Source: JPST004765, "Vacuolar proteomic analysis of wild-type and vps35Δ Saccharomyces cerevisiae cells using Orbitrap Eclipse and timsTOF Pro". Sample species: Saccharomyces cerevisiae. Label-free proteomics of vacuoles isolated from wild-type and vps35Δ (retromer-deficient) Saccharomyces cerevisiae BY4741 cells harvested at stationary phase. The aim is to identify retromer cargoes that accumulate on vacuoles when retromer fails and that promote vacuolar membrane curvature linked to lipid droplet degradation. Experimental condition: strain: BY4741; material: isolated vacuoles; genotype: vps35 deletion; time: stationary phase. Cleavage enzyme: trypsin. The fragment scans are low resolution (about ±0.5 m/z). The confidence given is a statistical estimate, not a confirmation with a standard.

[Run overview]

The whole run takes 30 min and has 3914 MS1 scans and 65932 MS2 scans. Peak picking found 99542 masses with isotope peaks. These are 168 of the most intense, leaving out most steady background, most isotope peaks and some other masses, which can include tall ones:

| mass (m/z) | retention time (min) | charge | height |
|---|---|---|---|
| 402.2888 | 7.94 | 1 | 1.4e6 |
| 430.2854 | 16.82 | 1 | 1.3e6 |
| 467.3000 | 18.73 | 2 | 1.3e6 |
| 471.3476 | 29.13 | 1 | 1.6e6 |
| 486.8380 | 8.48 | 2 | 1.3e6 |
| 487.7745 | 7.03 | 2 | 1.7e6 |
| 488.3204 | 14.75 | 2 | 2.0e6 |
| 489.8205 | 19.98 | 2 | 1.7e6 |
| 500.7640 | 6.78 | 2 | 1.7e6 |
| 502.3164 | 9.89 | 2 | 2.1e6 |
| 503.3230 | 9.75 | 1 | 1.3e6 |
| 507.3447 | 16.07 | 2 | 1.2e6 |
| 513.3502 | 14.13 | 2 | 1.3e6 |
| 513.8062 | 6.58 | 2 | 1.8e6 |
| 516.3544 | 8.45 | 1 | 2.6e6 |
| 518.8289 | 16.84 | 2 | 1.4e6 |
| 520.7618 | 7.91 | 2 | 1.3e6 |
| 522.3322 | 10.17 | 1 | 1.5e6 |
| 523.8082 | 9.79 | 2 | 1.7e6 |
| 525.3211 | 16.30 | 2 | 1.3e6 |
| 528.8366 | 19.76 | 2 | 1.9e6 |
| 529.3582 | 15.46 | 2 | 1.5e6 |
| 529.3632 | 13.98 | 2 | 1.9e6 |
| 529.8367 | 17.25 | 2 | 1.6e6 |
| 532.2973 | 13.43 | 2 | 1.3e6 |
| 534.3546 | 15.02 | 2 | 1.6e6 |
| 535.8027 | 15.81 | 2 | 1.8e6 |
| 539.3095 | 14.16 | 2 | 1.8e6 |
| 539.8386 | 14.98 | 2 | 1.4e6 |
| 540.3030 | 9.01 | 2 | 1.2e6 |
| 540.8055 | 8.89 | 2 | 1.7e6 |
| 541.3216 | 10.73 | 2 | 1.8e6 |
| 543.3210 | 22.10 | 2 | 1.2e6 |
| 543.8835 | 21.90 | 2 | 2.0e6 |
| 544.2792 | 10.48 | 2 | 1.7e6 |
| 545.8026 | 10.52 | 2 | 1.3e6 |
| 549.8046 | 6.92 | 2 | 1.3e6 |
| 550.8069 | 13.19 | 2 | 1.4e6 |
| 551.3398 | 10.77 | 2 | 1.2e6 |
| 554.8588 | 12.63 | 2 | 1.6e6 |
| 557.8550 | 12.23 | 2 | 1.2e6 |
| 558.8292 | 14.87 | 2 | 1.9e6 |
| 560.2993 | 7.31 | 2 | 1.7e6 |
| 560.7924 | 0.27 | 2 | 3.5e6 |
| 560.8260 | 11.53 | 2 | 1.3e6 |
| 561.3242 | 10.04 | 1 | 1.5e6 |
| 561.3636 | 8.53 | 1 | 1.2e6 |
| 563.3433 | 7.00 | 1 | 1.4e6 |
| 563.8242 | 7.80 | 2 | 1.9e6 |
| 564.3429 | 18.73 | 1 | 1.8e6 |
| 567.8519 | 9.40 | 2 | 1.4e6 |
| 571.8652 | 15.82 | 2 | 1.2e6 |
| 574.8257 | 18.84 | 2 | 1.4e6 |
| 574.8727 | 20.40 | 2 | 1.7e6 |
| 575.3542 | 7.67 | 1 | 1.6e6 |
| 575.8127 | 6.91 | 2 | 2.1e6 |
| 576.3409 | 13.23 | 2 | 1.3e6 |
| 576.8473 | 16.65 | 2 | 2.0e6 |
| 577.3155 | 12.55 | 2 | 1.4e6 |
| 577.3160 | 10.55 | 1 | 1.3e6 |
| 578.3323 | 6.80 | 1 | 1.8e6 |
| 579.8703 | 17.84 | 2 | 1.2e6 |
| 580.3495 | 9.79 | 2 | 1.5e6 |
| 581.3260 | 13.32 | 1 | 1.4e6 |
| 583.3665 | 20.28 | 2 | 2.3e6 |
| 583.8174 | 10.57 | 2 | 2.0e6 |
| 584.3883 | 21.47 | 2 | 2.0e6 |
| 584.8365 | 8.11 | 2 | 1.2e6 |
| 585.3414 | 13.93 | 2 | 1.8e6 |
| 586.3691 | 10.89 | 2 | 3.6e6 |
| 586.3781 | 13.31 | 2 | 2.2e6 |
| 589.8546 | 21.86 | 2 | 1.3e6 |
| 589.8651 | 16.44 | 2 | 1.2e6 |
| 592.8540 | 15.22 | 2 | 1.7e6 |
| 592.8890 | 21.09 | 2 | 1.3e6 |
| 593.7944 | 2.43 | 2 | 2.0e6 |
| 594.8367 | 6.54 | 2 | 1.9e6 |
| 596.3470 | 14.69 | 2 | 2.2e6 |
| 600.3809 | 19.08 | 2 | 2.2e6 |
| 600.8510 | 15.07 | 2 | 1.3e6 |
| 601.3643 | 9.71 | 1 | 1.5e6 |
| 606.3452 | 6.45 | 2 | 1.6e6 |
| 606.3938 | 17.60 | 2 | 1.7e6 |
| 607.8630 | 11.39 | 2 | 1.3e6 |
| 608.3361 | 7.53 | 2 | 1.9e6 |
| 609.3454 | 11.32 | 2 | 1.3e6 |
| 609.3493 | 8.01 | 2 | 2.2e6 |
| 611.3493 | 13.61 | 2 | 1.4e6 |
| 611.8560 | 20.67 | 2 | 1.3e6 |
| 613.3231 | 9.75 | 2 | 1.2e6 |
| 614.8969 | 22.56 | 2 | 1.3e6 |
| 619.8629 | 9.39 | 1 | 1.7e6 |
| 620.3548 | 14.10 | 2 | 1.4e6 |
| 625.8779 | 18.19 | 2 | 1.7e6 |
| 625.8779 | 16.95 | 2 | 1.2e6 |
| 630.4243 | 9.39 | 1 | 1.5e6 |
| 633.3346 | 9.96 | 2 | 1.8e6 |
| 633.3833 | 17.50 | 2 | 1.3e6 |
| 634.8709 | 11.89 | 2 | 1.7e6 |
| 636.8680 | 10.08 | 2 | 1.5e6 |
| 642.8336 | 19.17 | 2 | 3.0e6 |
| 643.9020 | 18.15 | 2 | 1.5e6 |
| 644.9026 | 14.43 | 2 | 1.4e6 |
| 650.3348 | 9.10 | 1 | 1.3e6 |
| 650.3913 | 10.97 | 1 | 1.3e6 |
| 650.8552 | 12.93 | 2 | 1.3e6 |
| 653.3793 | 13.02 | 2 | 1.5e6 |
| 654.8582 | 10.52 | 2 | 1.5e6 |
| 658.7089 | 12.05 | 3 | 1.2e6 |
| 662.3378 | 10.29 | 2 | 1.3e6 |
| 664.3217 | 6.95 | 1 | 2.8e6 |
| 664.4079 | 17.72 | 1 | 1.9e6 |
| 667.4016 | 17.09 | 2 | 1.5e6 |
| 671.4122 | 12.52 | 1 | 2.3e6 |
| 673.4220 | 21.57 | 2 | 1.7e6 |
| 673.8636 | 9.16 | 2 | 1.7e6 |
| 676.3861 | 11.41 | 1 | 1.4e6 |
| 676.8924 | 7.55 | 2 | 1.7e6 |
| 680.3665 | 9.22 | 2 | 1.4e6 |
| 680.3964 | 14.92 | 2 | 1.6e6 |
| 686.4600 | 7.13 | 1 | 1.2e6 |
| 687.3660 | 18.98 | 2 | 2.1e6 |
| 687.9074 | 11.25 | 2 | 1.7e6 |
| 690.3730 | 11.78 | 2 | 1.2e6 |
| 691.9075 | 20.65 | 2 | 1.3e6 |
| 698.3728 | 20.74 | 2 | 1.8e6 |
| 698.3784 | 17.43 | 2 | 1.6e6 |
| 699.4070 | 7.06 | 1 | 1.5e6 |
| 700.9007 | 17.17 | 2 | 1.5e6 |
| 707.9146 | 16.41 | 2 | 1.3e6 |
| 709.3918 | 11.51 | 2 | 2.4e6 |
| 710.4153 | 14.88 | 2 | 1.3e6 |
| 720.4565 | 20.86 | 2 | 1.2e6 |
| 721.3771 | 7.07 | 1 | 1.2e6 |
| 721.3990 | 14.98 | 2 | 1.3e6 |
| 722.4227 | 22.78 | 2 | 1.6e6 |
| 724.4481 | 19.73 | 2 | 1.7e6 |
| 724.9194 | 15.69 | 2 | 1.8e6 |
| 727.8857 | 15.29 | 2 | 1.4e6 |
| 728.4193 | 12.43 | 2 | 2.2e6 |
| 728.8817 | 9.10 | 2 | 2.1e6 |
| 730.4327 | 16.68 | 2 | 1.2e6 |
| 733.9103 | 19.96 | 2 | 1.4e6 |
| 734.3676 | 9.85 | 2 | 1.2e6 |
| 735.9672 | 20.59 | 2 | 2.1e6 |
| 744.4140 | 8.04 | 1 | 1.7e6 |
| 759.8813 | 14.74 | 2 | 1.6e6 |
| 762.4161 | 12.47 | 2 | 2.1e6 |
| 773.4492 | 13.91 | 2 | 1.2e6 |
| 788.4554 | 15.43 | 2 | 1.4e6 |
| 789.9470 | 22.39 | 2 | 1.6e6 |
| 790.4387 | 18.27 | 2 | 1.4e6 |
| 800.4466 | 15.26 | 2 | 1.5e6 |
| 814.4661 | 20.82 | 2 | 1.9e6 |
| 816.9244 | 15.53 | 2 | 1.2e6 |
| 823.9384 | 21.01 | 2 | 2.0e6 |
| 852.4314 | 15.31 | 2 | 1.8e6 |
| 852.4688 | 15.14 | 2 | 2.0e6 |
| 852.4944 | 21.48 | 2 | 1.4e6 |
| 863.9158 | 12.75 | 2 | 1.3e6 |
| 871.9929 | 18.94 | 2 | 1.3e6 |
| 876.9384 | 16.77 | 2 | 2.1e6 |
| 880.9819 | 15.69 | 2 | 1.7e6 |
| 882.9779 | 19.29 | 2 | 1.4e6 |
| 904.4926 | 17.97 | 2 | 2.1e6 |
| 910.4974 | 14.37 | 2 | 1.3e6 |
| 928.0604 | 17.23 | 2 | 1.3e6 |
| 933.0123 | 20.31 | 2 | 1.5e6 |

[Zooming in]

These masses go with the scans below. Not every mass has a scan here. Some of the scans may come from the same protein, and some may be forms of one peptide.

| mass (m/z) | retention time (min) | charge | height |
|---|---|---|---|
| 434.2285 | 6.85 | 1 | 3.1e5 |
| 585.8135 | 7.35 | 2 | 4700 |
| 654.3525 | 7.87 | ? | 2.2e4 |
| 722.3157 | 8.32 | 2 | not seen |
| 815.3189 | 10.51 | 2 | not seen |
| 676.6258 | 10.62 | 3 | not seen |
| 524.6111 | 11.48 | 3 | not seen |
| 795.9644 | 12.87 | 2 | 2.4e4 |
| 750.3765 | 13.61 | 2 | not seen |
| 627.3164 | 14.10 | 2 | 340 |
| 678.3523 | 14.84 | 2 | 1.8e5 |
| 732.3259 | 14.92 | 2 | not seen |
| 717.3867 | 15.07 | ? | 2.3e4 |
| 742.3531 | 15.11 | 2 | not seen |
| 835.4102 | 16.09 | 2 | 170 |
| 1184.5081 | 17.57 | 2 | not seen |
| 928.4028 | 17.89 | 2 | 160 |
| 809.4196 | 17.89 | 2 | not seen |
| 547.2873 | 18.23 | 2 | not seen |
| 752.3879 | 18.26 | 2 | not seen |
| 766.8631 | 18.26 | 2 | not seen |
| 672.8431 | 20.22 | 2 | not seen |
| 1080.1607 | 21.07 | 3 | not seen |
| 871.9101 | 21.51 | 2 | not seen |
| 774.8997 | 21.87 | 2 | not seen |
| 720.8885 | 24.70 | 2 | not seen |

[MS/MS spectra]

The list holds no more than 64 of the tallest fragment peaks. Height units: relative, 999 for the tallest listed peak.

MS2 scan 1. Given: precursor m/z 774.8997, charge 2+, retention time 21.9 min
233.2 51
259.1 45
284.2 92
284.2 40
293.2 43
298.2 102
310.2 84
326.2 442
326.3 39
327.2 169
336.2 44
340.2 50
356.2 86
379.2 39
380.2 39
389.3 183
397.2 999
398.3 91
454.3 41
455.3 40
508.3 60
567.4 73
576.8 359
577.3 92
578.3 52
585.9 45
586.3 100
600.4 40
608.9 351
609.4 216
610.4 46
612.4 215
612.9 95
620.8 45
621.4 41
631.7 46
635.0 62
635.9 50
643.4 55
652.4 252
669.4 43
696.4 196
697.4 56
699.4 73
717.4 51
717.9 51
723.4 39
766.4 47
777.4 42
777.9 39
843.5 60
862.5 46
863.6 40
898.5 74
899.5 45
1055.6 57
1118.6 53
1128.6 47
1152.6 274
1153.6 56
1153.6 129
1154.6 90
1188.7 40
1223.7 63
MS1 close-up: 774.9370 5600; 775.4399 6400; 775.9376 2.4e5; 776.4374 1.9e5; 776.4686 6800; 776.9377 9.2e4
Match: DPIAPIENLEFYK
How sure: 0.99
Next best: -
Source protein: Lipid droplet hydrolase 1 (LDH1, P38139)
Ions assigned:
  397.2 b4
  326.2 b3
  576.8 y9^2
  1152.6 y9
  612.4 y10^2
  298.2 a3
  586.3 y4
  398.3 b4 iso1
  310.2 y2
  699.4 y5
  1223.7 y10
  1055.6 y8
  1153.6 y9 iso1
  717.4 y12^2
  293.2 y2-NH3
  379.2 b4-H2O

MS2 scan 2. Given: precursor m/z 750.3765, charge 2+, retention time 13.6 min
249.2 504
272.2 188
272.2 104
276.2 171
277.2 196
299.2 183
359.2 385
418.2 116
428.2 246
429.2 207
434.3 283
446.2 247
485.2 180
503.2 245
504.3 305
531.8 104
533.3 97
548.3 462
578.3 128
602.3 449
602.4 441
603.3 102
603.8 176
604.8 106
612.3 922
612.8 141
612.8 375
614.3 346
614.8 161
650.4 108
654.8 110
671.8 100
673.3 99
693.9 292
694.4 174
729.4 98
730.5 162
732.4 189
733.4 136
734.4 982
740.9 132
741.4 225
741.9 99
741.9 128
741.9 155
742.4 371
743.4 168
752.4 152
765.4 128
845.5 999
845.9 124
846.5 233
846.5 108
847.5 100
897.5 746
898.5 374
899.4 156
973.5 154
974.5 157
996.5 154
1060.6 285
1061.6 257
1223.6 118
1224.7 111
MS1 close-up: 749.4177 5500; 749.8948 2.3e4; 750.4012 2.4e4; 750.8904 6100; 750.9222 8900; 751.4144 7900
Match: LYYSQDQSNIIR
How sure: 0.99
Next best: -
Source protein: Chromatin structure-remodeling complex subunit RSC1 (RSC1, P53236)
Ions assigned:
  845.5 y7
  612.3 y10^2
  249.2 a2
  602.3 y5
  693.9 y11^2
  1060.6 y9
  741.4 precursor-H2O^2
  277.2 b2
  730.5 y6
  973.5 y8
  752.4 b6-H2O
  1223.6 y10
  1224.7 y10 iso1

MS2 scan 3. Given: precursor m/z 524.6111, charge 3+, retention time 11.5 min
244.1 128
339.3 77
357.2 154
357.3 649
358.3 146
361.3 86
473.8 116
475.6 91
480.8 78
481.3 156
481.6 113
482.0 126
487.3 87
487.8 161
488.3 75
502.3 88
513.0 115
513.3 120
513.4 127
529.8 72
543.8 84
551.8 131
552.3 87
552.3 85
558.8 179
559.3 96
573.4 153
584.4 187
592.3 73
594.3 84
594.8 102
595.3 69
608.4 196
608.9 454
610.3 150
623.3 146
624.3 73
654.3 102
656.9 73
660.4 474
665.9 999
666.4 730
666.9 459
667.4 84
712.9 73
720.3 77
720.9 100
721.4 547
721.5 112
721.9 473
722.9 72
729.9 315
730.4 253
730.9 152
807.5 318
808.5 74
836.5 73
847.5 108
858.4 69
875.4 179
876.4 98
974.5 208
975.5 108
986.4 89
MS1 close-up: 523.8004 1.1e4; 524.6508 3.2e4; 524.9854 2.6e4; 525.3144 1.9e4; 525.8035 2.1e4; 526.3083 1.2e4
Match: IKIDELFPPNEEK
How sure: 0.65
Next best: something else (confidence 0.35)
Source protein: Lon protease homolog, mitochondrial (PIM1, P36775), if the peptide is right
Ions assigned:
  665.9 y11^2
  357.3 y6^2
  729.9 y12^2
  584.4 b10^2
  551.8 y9^2
  487.3 y8^2 or y12^3
  656.9 y11-H2O^2

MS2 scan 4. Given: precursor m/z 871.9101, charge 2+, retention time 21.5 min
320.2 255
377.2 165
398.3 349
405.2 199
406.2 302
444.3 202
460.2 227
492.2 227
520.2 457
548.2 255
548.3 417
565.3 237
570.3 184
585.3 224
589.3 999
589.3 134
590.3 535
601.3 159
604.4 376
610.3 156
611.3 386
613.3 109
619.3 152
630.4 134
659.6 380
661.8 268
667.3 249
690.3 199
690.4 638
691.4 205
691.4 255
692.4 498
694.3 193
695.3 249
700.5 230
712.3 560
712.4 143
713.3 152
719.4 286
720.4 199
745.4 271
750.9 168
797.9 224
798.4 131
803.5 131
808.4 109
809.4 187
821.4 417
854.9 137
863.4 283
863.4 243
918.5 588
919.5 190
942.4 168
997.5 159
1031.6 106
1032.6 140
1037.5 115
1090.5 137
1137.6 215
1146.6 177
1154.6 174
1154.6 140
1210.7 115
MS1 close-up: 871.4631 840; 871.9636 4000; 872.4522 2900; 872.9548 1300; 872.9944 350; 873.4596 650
Match: TSFDNFLDLTPSEEK
How sure: 0.99
Next best: -
Source protein: Autophagy-related protein 19 (ATG19, P35193)
Ions assigned:
  589.3 y5
  690.4 y6
  918.5 y8
  712.3 b6
  548.3 b5-NH3
  821.4 y14^2
  695.3 b6-NH3
  565.3 b5
  492.2 y4
  1137.6 b10-NH3
  691.4 y6 iso1
  405.2 y3
  694.3 b6-H2O
  919.5 y8 iso1
  1154.6 b10
  803.5 y7
  808.4 b7-NH3
  1031.6 y9

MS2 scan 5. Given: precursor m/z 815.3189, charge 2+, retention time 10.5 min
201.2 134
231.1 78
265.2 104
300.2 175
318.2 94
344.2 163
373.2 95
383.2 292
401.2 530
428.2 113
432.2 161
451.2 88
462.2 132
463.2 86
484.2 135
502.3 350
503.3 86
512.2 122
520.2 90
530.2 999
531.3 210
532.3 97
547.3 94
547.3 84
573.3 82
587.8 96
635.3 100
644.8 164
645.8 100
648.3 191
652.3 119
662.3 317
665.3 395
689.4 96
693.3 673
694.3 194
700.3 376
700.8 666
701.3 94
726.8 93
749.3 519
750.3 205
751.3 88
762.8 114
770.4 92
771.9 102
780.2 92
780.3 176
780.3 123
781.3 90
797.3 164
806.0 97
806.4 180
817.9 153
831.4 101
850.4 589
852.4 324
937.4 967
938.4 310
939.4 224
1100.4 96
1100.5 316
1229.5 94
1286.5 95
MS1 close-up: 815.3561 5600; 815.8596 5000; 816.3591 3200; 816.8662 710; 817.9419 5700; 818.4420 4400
Match: DDLGEYSTSDDC[+57.0215]PR
How sure: 0.99
Next best: -
Source protein: Chromatin structure-remodeling complex subunit RSC1 (RSC1, P53236)
Ions assigned:
  530.2 b5
  937.4 y8
  693.3 b6
  850.4 y7
  401.2 b4
  749.3 y6
  665.3 a6
  700.3 y12^2
  502.3 a5
  662.3 y5
  1100.5 y9
  938.4 y8 iso1
  383.2 b4-H2O
  531.3 b5 iso1
  750.3 y6 iso1
  694.3 b6 iso1
  806.4 precursor-H2O^2
  780.3 b7
  344.2 b3
  432.2 y3
  512.2 b5-H2O
  373.2 a4
  1286.5 y11
  547.3 y4
  1229.5 y10
  231.1 b2

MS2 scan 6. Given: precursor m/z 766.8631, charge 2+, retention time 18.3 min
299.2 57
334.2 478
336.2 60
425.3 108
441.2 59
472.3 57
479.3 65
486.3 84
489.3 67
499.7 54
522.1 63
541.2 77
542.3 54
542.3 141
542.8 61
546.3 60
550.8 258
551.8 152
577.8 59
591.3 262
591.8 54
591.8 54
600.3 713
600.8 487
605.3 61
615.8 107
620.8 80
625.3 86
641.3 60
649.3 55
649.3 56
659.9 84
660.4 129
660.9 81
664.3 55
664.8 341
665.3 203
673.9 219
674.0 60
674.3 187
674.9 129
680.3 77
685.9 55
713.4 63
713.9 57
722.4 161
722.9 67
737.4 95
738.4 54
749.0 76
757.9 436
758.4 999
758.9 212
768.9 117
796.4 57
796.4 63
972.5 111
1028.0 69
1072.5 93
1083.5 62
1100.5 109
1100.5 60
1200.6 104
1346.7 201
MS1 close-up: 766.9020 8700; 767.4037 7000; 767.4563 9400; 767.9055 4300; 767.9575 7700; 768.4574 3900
Match: QVDDEDRLEVFPA
How sure: 0.40
Next best: something else (confidence 0.60)
Source protein: Heat shock protein homolog SSE2 (SSE2, P32590), if the peptide is right
Ions assigned:
  600.3 b10^2
  334.2 y3
  757.9 precursor-H2O^2
  664.8 b11-H2O^2
  550.8 b9^2
  673.9 b11^2
  1346.7 b11
  722.4 b12^2
  1100.5 b9
  1072.5 a9
  486.3 b8^2
  1083.5 b9-NH3
  441.2 b4-NH3

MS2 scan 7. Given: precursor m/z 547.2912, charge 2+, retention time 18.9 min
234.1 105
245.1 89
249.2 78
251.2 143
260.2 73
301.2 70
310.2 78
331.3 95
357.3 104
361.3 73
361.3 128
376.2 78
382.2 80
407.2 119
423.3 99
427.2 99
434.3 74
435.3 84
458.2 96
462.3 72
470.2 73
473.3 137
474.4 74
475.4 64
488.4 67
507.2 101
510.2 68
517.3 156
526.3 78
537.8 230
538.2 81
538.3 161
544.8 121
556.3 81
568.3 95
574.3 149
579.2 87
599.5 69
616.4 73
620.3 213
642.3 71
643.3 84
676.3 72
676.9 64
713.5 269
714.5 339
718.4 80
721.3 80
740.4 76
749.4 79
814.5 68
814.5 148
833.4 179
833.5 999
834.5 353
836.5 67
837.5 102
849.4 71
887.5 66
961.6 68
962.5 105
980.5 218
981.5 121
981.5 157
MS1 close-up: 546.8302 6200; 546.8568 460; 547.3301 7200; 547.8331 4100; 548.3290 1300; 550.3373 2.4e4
Match: IFDDEITKL
How sure: 0.99
Next best: -
Source protein: Lon protease homolog, mitochondrial (PIM1, P36775)
Ions assigned:
  833.5 y7
  980.5 y8
  620.3 b5
  538.3 precursor-H2O^2
  361.3 y3
  981.5 y8 iso1
  962.5 b8
  718.4 y6
  376.2 b3
  260.2 y2

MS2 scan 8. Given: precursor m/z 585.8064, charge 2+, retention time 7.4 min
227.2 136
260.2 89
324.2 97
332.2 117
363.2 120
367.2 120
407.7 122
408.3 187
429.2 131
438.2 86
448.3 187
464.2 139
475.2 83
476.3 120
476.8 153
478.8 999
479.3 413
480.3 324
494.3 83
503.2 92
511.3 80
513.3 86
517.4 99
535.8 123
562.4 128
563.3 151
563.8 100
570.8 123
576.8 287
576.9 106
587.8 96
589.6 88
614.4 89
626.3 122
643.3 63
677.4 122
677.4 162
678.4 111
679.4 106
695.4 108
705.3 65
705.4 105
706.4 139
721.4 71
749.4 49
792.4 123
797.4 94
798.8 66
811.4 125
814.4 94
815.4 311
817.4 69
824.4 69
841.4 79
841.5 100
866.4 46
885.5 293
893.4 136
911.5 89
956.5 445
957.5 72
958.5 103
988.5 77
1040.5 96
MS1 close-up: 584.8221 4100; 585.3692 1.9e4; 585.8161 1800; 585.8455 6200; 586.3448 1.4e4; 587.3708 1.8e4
Match: TIAAHDNTSLK
How sure: 0.99
Next best: -
Source protein: RNA polymerase II-associated protein 1 (PAF1, P38351)
Ions assigned:
  478.8 y9^2
  956.5 y9
  885.5 y8
  576.8 precursor-H2O^2
  448.3 y4
  677.4 y6
  706.4 b7-NH3
  893.4 b9-H2O
  562.4 y5
  407.7 y7^2
  476.3 b5-H2O
  695.4 a7
  705.4 b7-H2O
  797.4 y7-NH3
  814.4 y7
  260.2 y2
  911.5 b9
  494.3 b5
  957.5 y9 iso1
  824.4 b8

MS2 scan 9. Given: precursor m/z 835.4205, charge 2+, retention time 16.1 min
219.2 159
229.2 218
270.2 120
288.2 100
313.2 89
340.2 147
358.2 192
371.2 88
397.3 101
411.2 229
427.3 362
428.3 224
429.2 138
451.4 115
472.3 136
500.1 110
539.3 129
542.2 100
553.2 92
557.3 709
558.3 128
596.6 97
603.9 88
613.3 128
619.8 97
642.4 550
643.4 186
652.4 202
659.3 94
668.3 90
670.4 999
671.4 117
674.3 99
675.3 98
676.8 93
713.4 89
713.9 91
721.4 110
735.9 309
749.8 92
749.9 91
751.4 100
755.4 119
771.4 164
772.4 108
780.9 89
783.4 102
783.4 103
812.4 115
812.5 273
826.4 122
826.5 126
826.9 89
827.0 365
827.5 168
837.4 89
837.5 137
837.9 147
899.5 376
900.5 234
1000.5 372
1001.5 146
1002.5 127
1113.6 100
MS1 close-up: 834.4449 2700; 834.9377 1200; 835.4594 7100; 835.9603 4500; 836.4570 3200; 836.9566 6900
Match: AQLDEITSNDRPTPL
How sure: 0.99
Next best: -
Source protein: DNA-directed RNA polymerase I subunit RPA49 (RPA49, Q01080)
Ions assigned:
  670.4 b6
  557.3 b5
  642.4 a6
  899.5 y8
  1000.5 y9
  427.3 y4
  735.9 y13^2
  812.5 y7
  900.5 y8 iso1
  411.2 b4-NH3
  428.3 b4
  229.2 y2
  652.4 b6-H2O
  771.4 b7
  1001.5 y9 iso1
  539.3 b5-H2O
  558.3 b5 iso1
  826.5 precursor-H2O^2
  671.4 b6 iso1
  1113.6 y10
  313.2 b3

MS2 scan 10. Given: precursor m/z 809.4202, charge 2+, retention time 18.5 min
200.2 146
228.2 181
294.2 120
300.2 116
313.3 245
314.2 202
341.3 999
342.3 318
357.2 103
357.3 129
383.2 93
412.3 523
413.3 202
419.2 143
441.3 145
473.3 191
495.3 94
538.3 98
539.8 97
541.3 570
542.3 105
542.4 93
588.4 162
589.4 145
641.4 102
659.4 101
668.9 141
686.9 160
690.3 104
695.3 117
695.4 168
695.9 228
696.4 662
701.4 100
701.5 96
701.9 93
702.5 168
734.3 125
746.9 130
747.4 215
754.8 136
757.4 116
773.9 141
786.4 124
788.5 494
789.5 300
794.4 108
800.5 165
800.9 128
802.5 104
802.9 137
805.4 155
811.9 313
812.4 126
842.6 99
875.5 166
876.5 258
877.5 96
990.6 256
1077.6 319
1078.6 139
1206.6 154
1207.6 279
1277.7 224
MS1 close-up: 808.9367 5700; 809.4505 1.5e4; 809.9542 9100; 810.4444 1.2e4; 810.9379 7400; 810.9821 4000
Match: LNILSSDWSRNQGK
How sure: 0.90
Next best: -
Source protein: APC/C activator protein CDC20 (CDC20, P26309)
Ions assigned:
  341.3 b3
  541.3 b5
  1077.6 y9
  990.6 y8
  313.3 a3
  695.9 y12^2
  1277.7 y11
  228.2 b2
  875.5 y7
  800.5 precursor-H2O^2
  200.2 a2
  1078.6 y9 iso1
  542.3 b5 iso1

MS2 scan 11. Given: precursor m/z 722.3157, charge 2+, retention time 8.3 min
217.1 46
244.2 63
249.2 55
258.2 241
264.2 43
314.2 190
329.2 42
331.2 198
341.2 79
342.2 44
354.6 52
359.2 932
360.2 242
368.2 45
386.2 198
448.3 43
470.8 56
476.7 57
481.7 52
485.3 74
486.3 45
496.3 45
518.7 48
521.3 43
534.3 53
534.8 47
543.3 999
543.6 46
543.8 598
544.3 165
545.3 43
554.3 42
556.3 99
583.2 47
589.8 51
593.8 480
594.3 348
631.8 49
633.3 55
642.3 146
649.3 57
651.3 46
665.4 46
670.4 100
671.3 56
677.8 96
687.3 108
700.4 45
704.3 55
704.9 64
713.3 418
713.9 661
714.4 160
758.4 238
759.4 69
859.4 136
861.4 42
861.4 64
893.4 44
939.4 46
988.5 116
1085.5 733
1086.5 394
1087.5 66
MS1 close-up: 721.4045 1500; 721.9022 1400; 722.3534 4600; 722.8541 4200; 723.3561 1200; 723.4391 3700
Match: AADTPETSDAVHTE
How sure: 0.99
Next best: -
Source protein: RNA polymerase II-associated protein 1 (PAF1, P38351)
Ions assigned:
  543.3 y10^2
  359.2 b4
  1085.5 y10
  593.8 y11^2
  713.3 precursor-H2O^2
  1086.5 y10 iso1
  360.2 b4 iso1
  258.2 b3
  758.4 y7
  331.2 a4
  386.2 y3
  642.3 y12-H2O^2
  859.4 y8
  988.5 y9
  556.3 y5
  677.8 y13-H2O^2
  341.2 b4-H2O
  485.3 y4
  759.4 y7 iso1
  671.3 y6
  249.2 y2
  651.3 y12^2
  368.2 y3-H2O

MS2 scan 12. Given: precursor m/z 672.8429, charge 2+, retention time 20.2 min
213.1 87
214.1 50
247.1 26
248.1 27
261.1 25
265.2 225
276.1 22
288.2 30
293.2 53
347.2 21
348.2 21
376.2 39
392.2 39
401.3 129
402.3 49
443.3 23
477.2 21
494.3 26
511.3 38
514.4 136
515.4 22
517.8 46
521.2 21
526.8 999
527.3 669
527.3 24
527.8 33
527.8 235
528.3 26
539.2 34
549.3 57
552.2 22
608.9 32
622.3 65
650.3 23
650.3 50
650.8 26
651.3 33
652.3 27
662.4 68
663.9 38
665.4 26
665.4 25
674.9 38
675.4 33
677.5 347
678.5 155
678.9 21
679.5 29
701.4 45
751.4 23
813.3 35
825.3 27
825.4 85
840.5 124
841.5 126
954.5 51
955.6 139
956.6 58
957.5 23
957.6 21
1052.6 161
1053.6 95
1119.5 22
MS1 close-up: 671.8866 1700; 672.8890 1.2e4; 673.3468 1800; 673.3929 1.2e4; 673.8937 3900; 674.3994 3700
Match: EYPDYYIIIR
How sure: 0.99
Next best: -
Source protein: Chromatin structure-remodeling complex subunit RSC1 (RSC1, P53236)
Ions assigned:
  526.8 y8^2
  677.5 y5
  265.2 a2
  1052.6 y8
  678.5 y5 iso1
  955.6 y7
  514.4 y4
  401.3 y3
  840.5 y6
  1053.6 y8 iso1
  956.6 y7 iso1
  293.2 b2
  650.3 b5-H2O
  402.3 y3 iso1
  663.9 precursor-H2O^2
  813.3 b6-H2O
  288.2 y2
  515.4 y4 iso1
  477.2 a4

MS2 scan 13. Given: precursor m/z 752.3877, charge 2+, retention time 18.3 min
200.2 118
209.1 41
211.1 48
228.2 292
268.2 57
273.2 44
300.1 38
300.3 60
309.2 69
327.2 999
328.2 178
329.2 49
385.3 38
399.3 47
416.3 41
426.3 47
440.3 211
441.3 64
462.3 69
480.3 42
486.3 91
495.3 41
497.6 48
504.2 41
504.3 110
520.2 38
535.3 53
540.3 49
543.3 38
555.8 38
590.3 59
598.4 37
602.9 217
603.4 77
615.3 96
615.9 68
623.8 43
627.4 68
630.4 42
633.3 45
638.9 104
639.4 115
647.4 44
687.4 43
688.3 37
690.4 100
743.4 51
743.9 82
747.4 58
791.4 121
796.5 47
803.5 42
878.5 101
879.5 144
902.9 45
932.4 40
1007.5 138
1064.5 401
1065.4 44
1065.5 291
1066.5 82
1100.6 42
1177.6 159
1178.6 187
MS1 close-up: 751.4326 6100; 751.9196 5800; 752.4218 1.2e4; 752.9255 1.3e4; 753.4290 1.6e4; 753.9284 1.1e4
Match: NLVIGESTWEEVK
How sure: 0.99
Next best: -
Source protein: Phosphatidylglycerol phospholipase C (PGC1, Q08959)
Ions assigned:
  327.2 b3
  1064.5 y9
  228.2 b2
  440.3 b4
  1177.6 y10
  1007.5 y8
  791.4 y6
  200.2 a2
  504.3 y4
  638.9 y11^2
  878.5 y7
  690.4 y5
  486.3 y4-H2O
  309.2 b3-H2O
  441.3 b4 iso1
  743.4 precursor-H2O^2
  211.1 b2-NH3
  796.5 b8-H2O
  1065.4 y9 iso1
  480.3 b5-NH3
  598.4 a6

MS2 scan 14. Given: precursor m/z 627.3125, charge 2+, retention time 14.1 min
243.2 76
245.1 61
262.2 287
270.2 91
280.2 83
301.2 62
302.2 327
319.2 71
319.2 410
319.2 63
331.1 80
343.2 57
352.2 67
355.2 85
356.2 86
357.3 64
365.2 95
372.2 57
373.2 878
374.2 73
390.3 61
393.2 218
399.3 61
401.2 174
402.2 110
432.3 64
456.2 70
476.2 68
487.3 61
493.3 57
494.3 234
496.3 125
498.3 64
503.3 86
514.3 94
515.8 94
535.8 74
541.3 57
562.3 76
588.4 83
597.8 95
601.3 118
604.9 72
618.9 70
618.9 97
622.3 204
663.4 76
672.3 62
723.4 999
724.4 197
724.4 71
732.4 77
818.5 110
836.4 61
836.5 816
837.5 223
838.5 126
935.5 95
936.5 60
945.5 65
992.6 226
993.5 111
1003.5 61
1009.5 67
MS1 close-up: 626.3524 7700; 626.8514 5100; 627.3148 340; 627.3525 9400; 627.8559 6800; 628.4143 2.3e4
Match: FNGVLTQTDMK
How sure: 0.99
Next best: -
Source protein: Lipid droplet hydrolase 1 (LDH1, P38139)
Ions assigned:
  723.4 y6
  836.5 y7
  319.2 b3
  302.2 b3-NH3
  262.2 b2
  494.3 y4
  992.6 y9
  837.5 y7 iso1
  393.2 y3
  622.3 y5
  724.4 y6 iso1
  401.2 b4-NH3
  993.5 y9 iso1
  818.5 y7-H2O
  935.5 y8
  514.3 b5-NH3
  503.3 a5
  476.2 y4-H2O
  301.2 b3-H2O
  245.1 b2-NH3
  390.3 a4
  936.5 y8 iso1

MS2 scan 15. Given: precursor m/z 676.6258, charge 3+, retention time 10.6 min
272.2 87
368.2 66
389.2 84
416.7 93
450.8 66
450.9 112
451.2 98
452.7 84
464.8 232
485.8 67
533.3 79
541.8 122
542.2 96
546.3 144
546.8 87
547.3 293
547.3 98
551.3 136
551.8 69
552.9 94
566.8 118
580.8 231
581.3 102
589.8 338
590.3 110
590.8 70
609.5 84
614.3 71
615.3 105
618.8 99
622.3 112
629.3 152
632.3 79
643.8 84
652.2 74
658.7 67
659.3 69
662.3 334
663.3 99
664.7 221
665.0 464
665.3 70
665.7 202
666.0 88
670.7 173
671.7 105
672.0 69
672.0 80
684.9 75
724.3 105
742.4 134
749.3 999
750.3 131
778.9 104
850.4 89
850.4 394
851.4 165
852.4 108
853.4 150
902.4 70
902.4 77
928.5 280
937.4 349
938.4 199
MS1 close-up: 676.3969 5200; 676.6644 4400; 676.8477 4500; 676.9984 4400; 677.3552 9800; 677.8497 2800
Relative to scan 5, this peptide measures about 398.23 Da heavier. Recurring here: scan 5's y4, y5, y6, y7 and y8. Shifted by that mass: scan 5's b2 to 629.3 (b5 here), b3 to 742.4 (b6 here), b5 to 928.5 (b8 here).
Match: LERDDLGEYSTSDDC[+57.0215]PR
How sure: 0.99
Next best: -
Source protein: Chromatin structure-remodeling complex subunit RSC1 (RSC1, P53236)
Ions assigned:
  749.3 y6
  850.4 y7
  937.4 y8
  589.8 b10^2
  662.3 y5
  547.3 y4
  928.5 b8
  464.8 b8^2
  580.8 b10-H2O^2
  938.4 y8 iso1
  670.7 precursor-H2O^3
  851.4 y7 iso1
  629.3 b5
  546.3 b9^2
  742.4 b6
  750.3 y6 iso1
  615.3 y10^2
  663.3 y5 iso1
  272.2 y2
  643.8 y11^2

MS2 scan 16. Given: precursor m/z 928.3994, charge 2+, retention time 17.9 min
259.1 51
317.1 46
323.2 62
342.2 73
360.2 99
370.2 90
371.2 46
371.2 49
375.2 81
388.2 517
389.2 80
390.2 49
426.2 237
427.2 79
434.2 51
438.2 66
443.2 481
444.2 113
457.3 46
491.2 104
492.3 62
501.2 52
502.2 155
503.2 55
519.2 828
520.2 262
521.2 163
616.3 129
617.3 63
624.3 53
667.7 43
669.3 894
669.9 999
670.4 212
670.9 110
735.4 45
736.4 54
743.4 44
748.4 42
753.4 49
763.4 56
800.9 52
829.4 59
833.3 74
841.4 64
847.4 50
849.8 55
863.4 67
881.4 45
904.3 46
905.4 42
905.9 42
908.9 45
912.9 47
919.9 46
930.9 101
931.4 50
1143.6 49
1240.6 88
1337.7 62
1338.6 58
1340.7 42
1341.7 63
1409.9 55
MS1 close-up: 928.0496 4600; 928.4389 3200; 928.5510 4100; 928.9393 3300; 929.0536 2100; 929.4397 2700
Match: SGNEMPPQDAEGWFYK
How sure: 0.99
Next best: -
Source protein: Small ribosomal subunit protein eS19A (RPS19A, P07280) (or a close relative)
Ions assigned:
  669.3 y11^2
  519.2 b5
  388.2 b4
  520.2 b5 iso1
  502.2 b5-NH3
  616.3 b6
  491.2 a5
  360.2 a4
  370.2 b4-H2O
  1240.6 y10
  389.2 b4 iso1
  841.4 b8
  617.3 b6 iso1
  1337.7 y11
  829.4 y6
  1338.6 y11 iso1
  503.2 b5-NH3 iso1
  501.2 b5-H2O
  259.1 b3
  1143.6 y9
  457.3 y3

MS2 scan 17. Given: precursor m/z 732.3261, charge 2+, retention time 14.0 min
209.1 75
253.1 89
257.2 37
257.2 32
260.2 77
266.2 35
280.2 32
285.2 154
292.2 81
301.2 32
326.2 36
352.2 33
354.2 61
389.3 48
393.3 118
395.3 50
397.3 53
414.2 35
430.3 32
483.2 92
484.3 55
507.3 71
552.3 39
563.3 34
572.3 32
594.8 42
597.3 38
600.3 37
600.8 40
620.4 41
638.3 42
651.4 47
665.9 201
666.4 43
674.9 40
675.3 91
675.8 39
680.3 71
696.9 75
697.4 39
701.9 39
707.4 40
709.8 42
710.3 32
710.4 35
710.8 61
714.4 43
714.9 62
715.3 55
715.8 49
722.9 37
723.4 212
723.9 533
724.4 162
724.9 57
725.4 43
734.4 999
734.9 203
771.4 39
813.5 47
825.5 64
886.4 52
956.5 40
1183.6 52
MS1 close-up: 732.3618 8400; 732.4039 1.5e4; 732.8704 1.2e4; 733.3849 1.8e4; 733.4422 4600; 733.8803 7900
Match: DHTENWEYELK
How sure: 0.99
Next best: -
Source protein: Flavin carrier protein 1 (FLC1, Q08967)
Ions assigned:
  723.4 precursor-H2O^2
  665.9 y10-H2O^2
  483.2 b4
  253.1 b2
  260.2 y2
  354.2 b3
  389.3 y3
  552.3 y4
  597.3 b5
  326.2 a3

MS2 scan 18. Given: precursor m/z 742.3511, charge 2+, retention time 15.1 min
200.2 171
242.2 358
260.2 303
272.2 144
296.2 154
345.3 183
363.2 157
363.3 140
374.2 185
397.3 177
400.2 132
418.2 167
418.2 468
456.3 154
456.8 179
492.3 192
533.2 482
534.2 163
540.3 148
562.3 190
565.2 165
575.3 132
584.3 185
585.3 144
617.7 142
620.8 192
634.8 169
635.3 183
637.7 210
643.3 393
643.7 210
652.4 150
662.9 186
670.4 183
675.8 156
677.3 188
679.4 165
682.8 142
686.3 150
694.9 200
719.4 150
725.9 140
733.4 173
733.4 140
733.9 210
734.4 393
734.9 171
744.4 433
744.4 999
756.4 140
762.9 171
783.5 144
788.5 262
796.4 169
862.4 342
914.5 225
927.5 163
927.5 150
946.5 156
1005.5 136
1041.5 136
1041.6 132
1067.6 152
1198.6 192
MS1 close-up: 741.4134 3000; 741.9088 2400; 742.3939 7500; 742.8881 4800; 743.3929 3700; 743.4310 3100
Match: C[+57.0215]KEDGSLAMMTLK
How sure: 0.90
Next best: -
Source protein: Phosphatidylglycerol phospholipase C (PGC1, Q08959)
Ions assigned:
  533.2 b4
  418.2 b3
  242.2 y2-H2O
  260.2 y2
  492.3 y4
  562.3 a5
  677.3 b6
  733.4 precursor-H2O^2
  534.2 b4 iso1
  272.2 b2-NH3
  400.2 b3-H2O

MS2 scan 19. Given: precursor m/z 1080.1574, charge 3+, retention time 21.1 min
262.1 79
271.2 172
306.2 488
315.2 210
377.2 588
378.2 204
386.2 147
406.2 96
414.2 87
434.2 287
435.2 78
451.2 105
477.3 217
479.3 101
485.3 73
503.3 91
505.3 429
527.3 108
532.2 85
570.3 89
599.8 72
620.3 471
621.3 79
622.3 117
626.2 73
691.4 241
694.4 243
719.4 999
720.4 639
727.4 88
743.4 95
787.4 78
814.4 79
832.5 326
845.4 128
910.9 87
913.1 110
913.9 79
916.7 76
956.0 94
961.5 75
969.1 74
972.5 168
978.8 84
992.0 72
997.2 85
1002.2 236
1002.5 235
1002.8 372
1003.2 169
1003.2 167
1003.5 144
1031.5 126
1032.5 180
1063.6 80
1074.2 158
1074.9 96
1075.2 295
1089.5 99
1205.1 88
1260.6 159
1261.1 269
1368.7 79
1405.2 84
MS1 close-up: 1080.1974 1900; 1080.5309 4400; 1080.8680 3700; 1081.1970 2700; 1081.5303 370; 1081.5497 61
Match: AYAAGADVIETDLQMTSDGMVVVNHDSDTGR
How sure: 0.90
Next best: -
Source protein: Phosphatidylglycerol phospholipase C (PGC1, Q08959)
Ions assigned:
  719.4 b8
  377.2 b4
  306.2 b3
  620.3 b7
  505.3 b6
  832.5 b9
  434.2 b5
  691.4 a8
  1002.2 y29^3
  477.3 a6
  315.2 y3-H2O
  378.2 b4 iso1
  1260.6 y23^2
  1074.2 precursor-H2O^3
  845.4 y16^2
  1031.5 y19^2
  451.2 y8^2
  406.2 a5
  910.9 y17^2
  978.8 y28^3
  621.3 b7 iso1
  814.4 b9-H2O
  1368.7 y13-H2O
  435.2 b5 iso1
  787.4 y7
  961.5 b10
  599.8 y11^2

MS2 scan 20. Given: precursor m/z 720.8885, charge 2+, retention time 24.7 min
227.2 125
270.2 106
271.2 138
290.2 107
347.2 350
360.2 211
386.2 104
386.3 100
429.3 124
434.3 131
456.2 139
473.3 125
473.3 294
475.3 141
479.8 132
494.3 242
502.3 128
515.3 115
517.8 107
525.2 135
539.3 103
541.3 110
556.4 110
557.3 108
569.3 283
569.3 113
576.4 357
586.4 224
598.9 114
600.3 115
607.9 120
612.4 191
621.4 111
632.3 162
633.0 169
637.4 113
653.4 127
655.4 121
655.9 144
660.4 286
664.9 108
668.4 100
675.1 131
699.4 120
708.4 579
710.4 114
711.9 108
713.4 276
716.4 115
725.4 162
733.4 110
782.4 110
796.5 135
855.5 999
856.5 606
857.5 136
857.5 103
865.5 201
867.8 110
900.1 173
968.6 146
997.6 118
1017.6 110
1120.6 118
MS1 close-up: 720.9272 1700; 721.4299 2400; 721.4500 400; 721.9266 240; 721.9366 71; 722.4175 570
Match: ISSANLFTLFAEK
How sure: 0.99
Next best: -
Source protein: AP-2 complex subunit alpha (APL3, P38065)
Ions assigned:
  855.5 y7
  856.5 y7 iso1
  708.4 y6
  347.2 y3
  473.3 b5
  569.3 b6-NH3
  494.3 y4
  586.4 b6
  968.6 y8
  456.2 b5-NH3
  716.4 b7-NH3
  733.4 b7
  711.9 precursor-H2O^2
  270.2 b3-H2O

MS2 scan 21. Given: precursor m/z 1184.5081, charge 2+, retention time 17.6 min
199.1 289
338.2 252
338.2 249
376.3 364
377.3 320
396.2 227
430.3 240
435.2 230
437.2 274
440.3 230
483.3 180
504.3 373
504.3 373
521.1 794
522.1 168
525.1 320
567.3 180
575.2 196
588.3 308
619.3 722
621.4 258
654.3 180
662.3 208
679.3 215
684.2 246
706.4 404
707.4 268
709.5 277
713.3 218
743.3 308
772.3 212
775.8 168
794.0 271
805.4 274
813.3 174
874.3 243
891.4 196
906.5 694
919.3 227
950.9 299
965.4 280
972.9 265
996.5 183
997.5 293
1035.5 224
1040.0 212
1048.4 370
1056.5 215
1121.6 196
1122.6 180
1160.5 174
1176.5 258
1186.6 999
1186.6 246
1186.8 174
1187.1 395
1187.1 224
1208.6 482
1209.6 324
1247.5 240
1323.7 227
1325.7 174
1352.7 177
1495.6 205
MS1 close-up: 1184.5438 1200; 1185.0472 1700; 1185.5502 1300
Match: SC[+57.0215]EFC[+57.0215]SFELSSQSLSDQTQK
How sure: 0.90
Next best: -
Source protein: Sterol O-acyltransferase 2 (ARE2, P53629)
Ions assigned:
  619.3 y5
  906.5 y8
  1208.6 y11
  706.4 y6
  504.3 y4
  376.3 y3
  1209.6 y11 iso1
  743.3 a6
  684.2 b5
  1247.5 b10
  1121.6 y10
  996.5 y17^2
  1160.5 b9

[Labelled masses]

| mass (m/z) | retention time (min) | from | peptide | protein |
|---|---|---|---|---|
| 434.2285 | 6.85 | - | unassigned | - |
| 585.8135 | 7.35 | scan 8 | TIAAHDNTSLK | PAF1 |
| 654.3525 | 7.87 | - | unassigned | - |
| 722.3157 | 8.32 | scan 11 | AADTPETSDAVHTE | PAF1 |
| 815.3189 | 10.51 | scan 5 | DDLGEYSTSDDC[+57.0215]PR | RSC1 |
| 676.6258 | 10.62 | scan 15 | LERDDLGEYSTSDDC[+57.0215]PR | RSC1 |
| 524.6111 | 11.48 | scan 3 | IKIDELFPPNEEK (uncertain) | PIM1, if the peptide is right |
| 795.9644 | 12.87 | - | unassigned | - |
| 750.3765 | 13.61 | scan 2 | LYYSQDQSNIIR | RSC1 |
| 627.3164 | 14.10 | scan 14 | FNGVLTQTDMK | LDH1 |
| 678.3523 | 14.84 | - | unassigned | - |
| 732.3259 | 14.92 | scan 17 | DHTENWEYELK | FLC1 |
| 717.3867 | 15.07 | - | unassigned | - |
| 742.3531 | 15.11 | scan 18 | C[+57.0215]KEDGSLAMMTLK | PGC1 |
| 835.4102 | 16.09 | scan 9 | AQLDEITSNDRPTPL | RPA49 |
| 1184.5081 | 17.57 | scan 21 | SC[+57.0215]EFC[+57.0215]SFELSSQSLSDQTQK | ARE2 |
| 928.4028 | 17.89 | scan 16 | SGNEMPPQDAEGWFYK | RPS19A (or a close relative) |
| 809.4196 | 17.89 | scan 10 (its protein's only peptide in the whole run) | LNILSSDWSRNQGK | CDC20 (rests on one peptide) |
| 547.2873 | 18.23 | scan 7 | IFDDEITKL | PIM1 |
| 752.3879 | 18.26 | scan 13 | NLVIGESTWEEVK | PGC1 |
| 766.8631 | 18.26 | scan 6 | QVDDEDRLEVFPA (only a guess) | SSE2, if the peptide is right |
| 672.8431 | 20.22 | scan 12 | EYPDYYIIIR | RSC1 |
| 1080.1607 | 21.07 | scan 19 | AYAAGADVIETDLQMTSDGMVVVNHDSDTGR | PGC1 |
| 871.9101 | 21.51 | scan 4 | TSFDNFLDLTPSEEK | ATG19 |
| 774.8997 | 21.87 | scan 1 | DPIAPIENLEFYK | LDH1 |
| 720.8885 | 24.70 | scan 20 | ISSANLFTLFAEK | APL3 |

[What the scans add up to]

- Scans 1 and 14: 2 peptides of Lipid droplet hydrolase 1 (LDH1, P38139). These scans cover residues 299-309 and 320-332 of its 375 residues.
- Scans 2, 5, 12 and 15: 4 peptides of Chromatin structure-remodeling complex subunit RSC1 (RSC1, P53236). These scans cover residues 43-52, 316-327 and 555-571 of its 928 residues.
- Scans 8 and 11: 2 peptides of RNA polymerase II-associated protein 1 (PAF1, P38351). These scans cover residues 127-137 and 419-432 of its 445 residues.
- Scans 13, 18 and 19: 3 peptides of Phosphatidylglycerol phospholipase C (PGC1, Q08959). These scans cover residues 25-55, 60-72 and 76-88 of its 321 residues.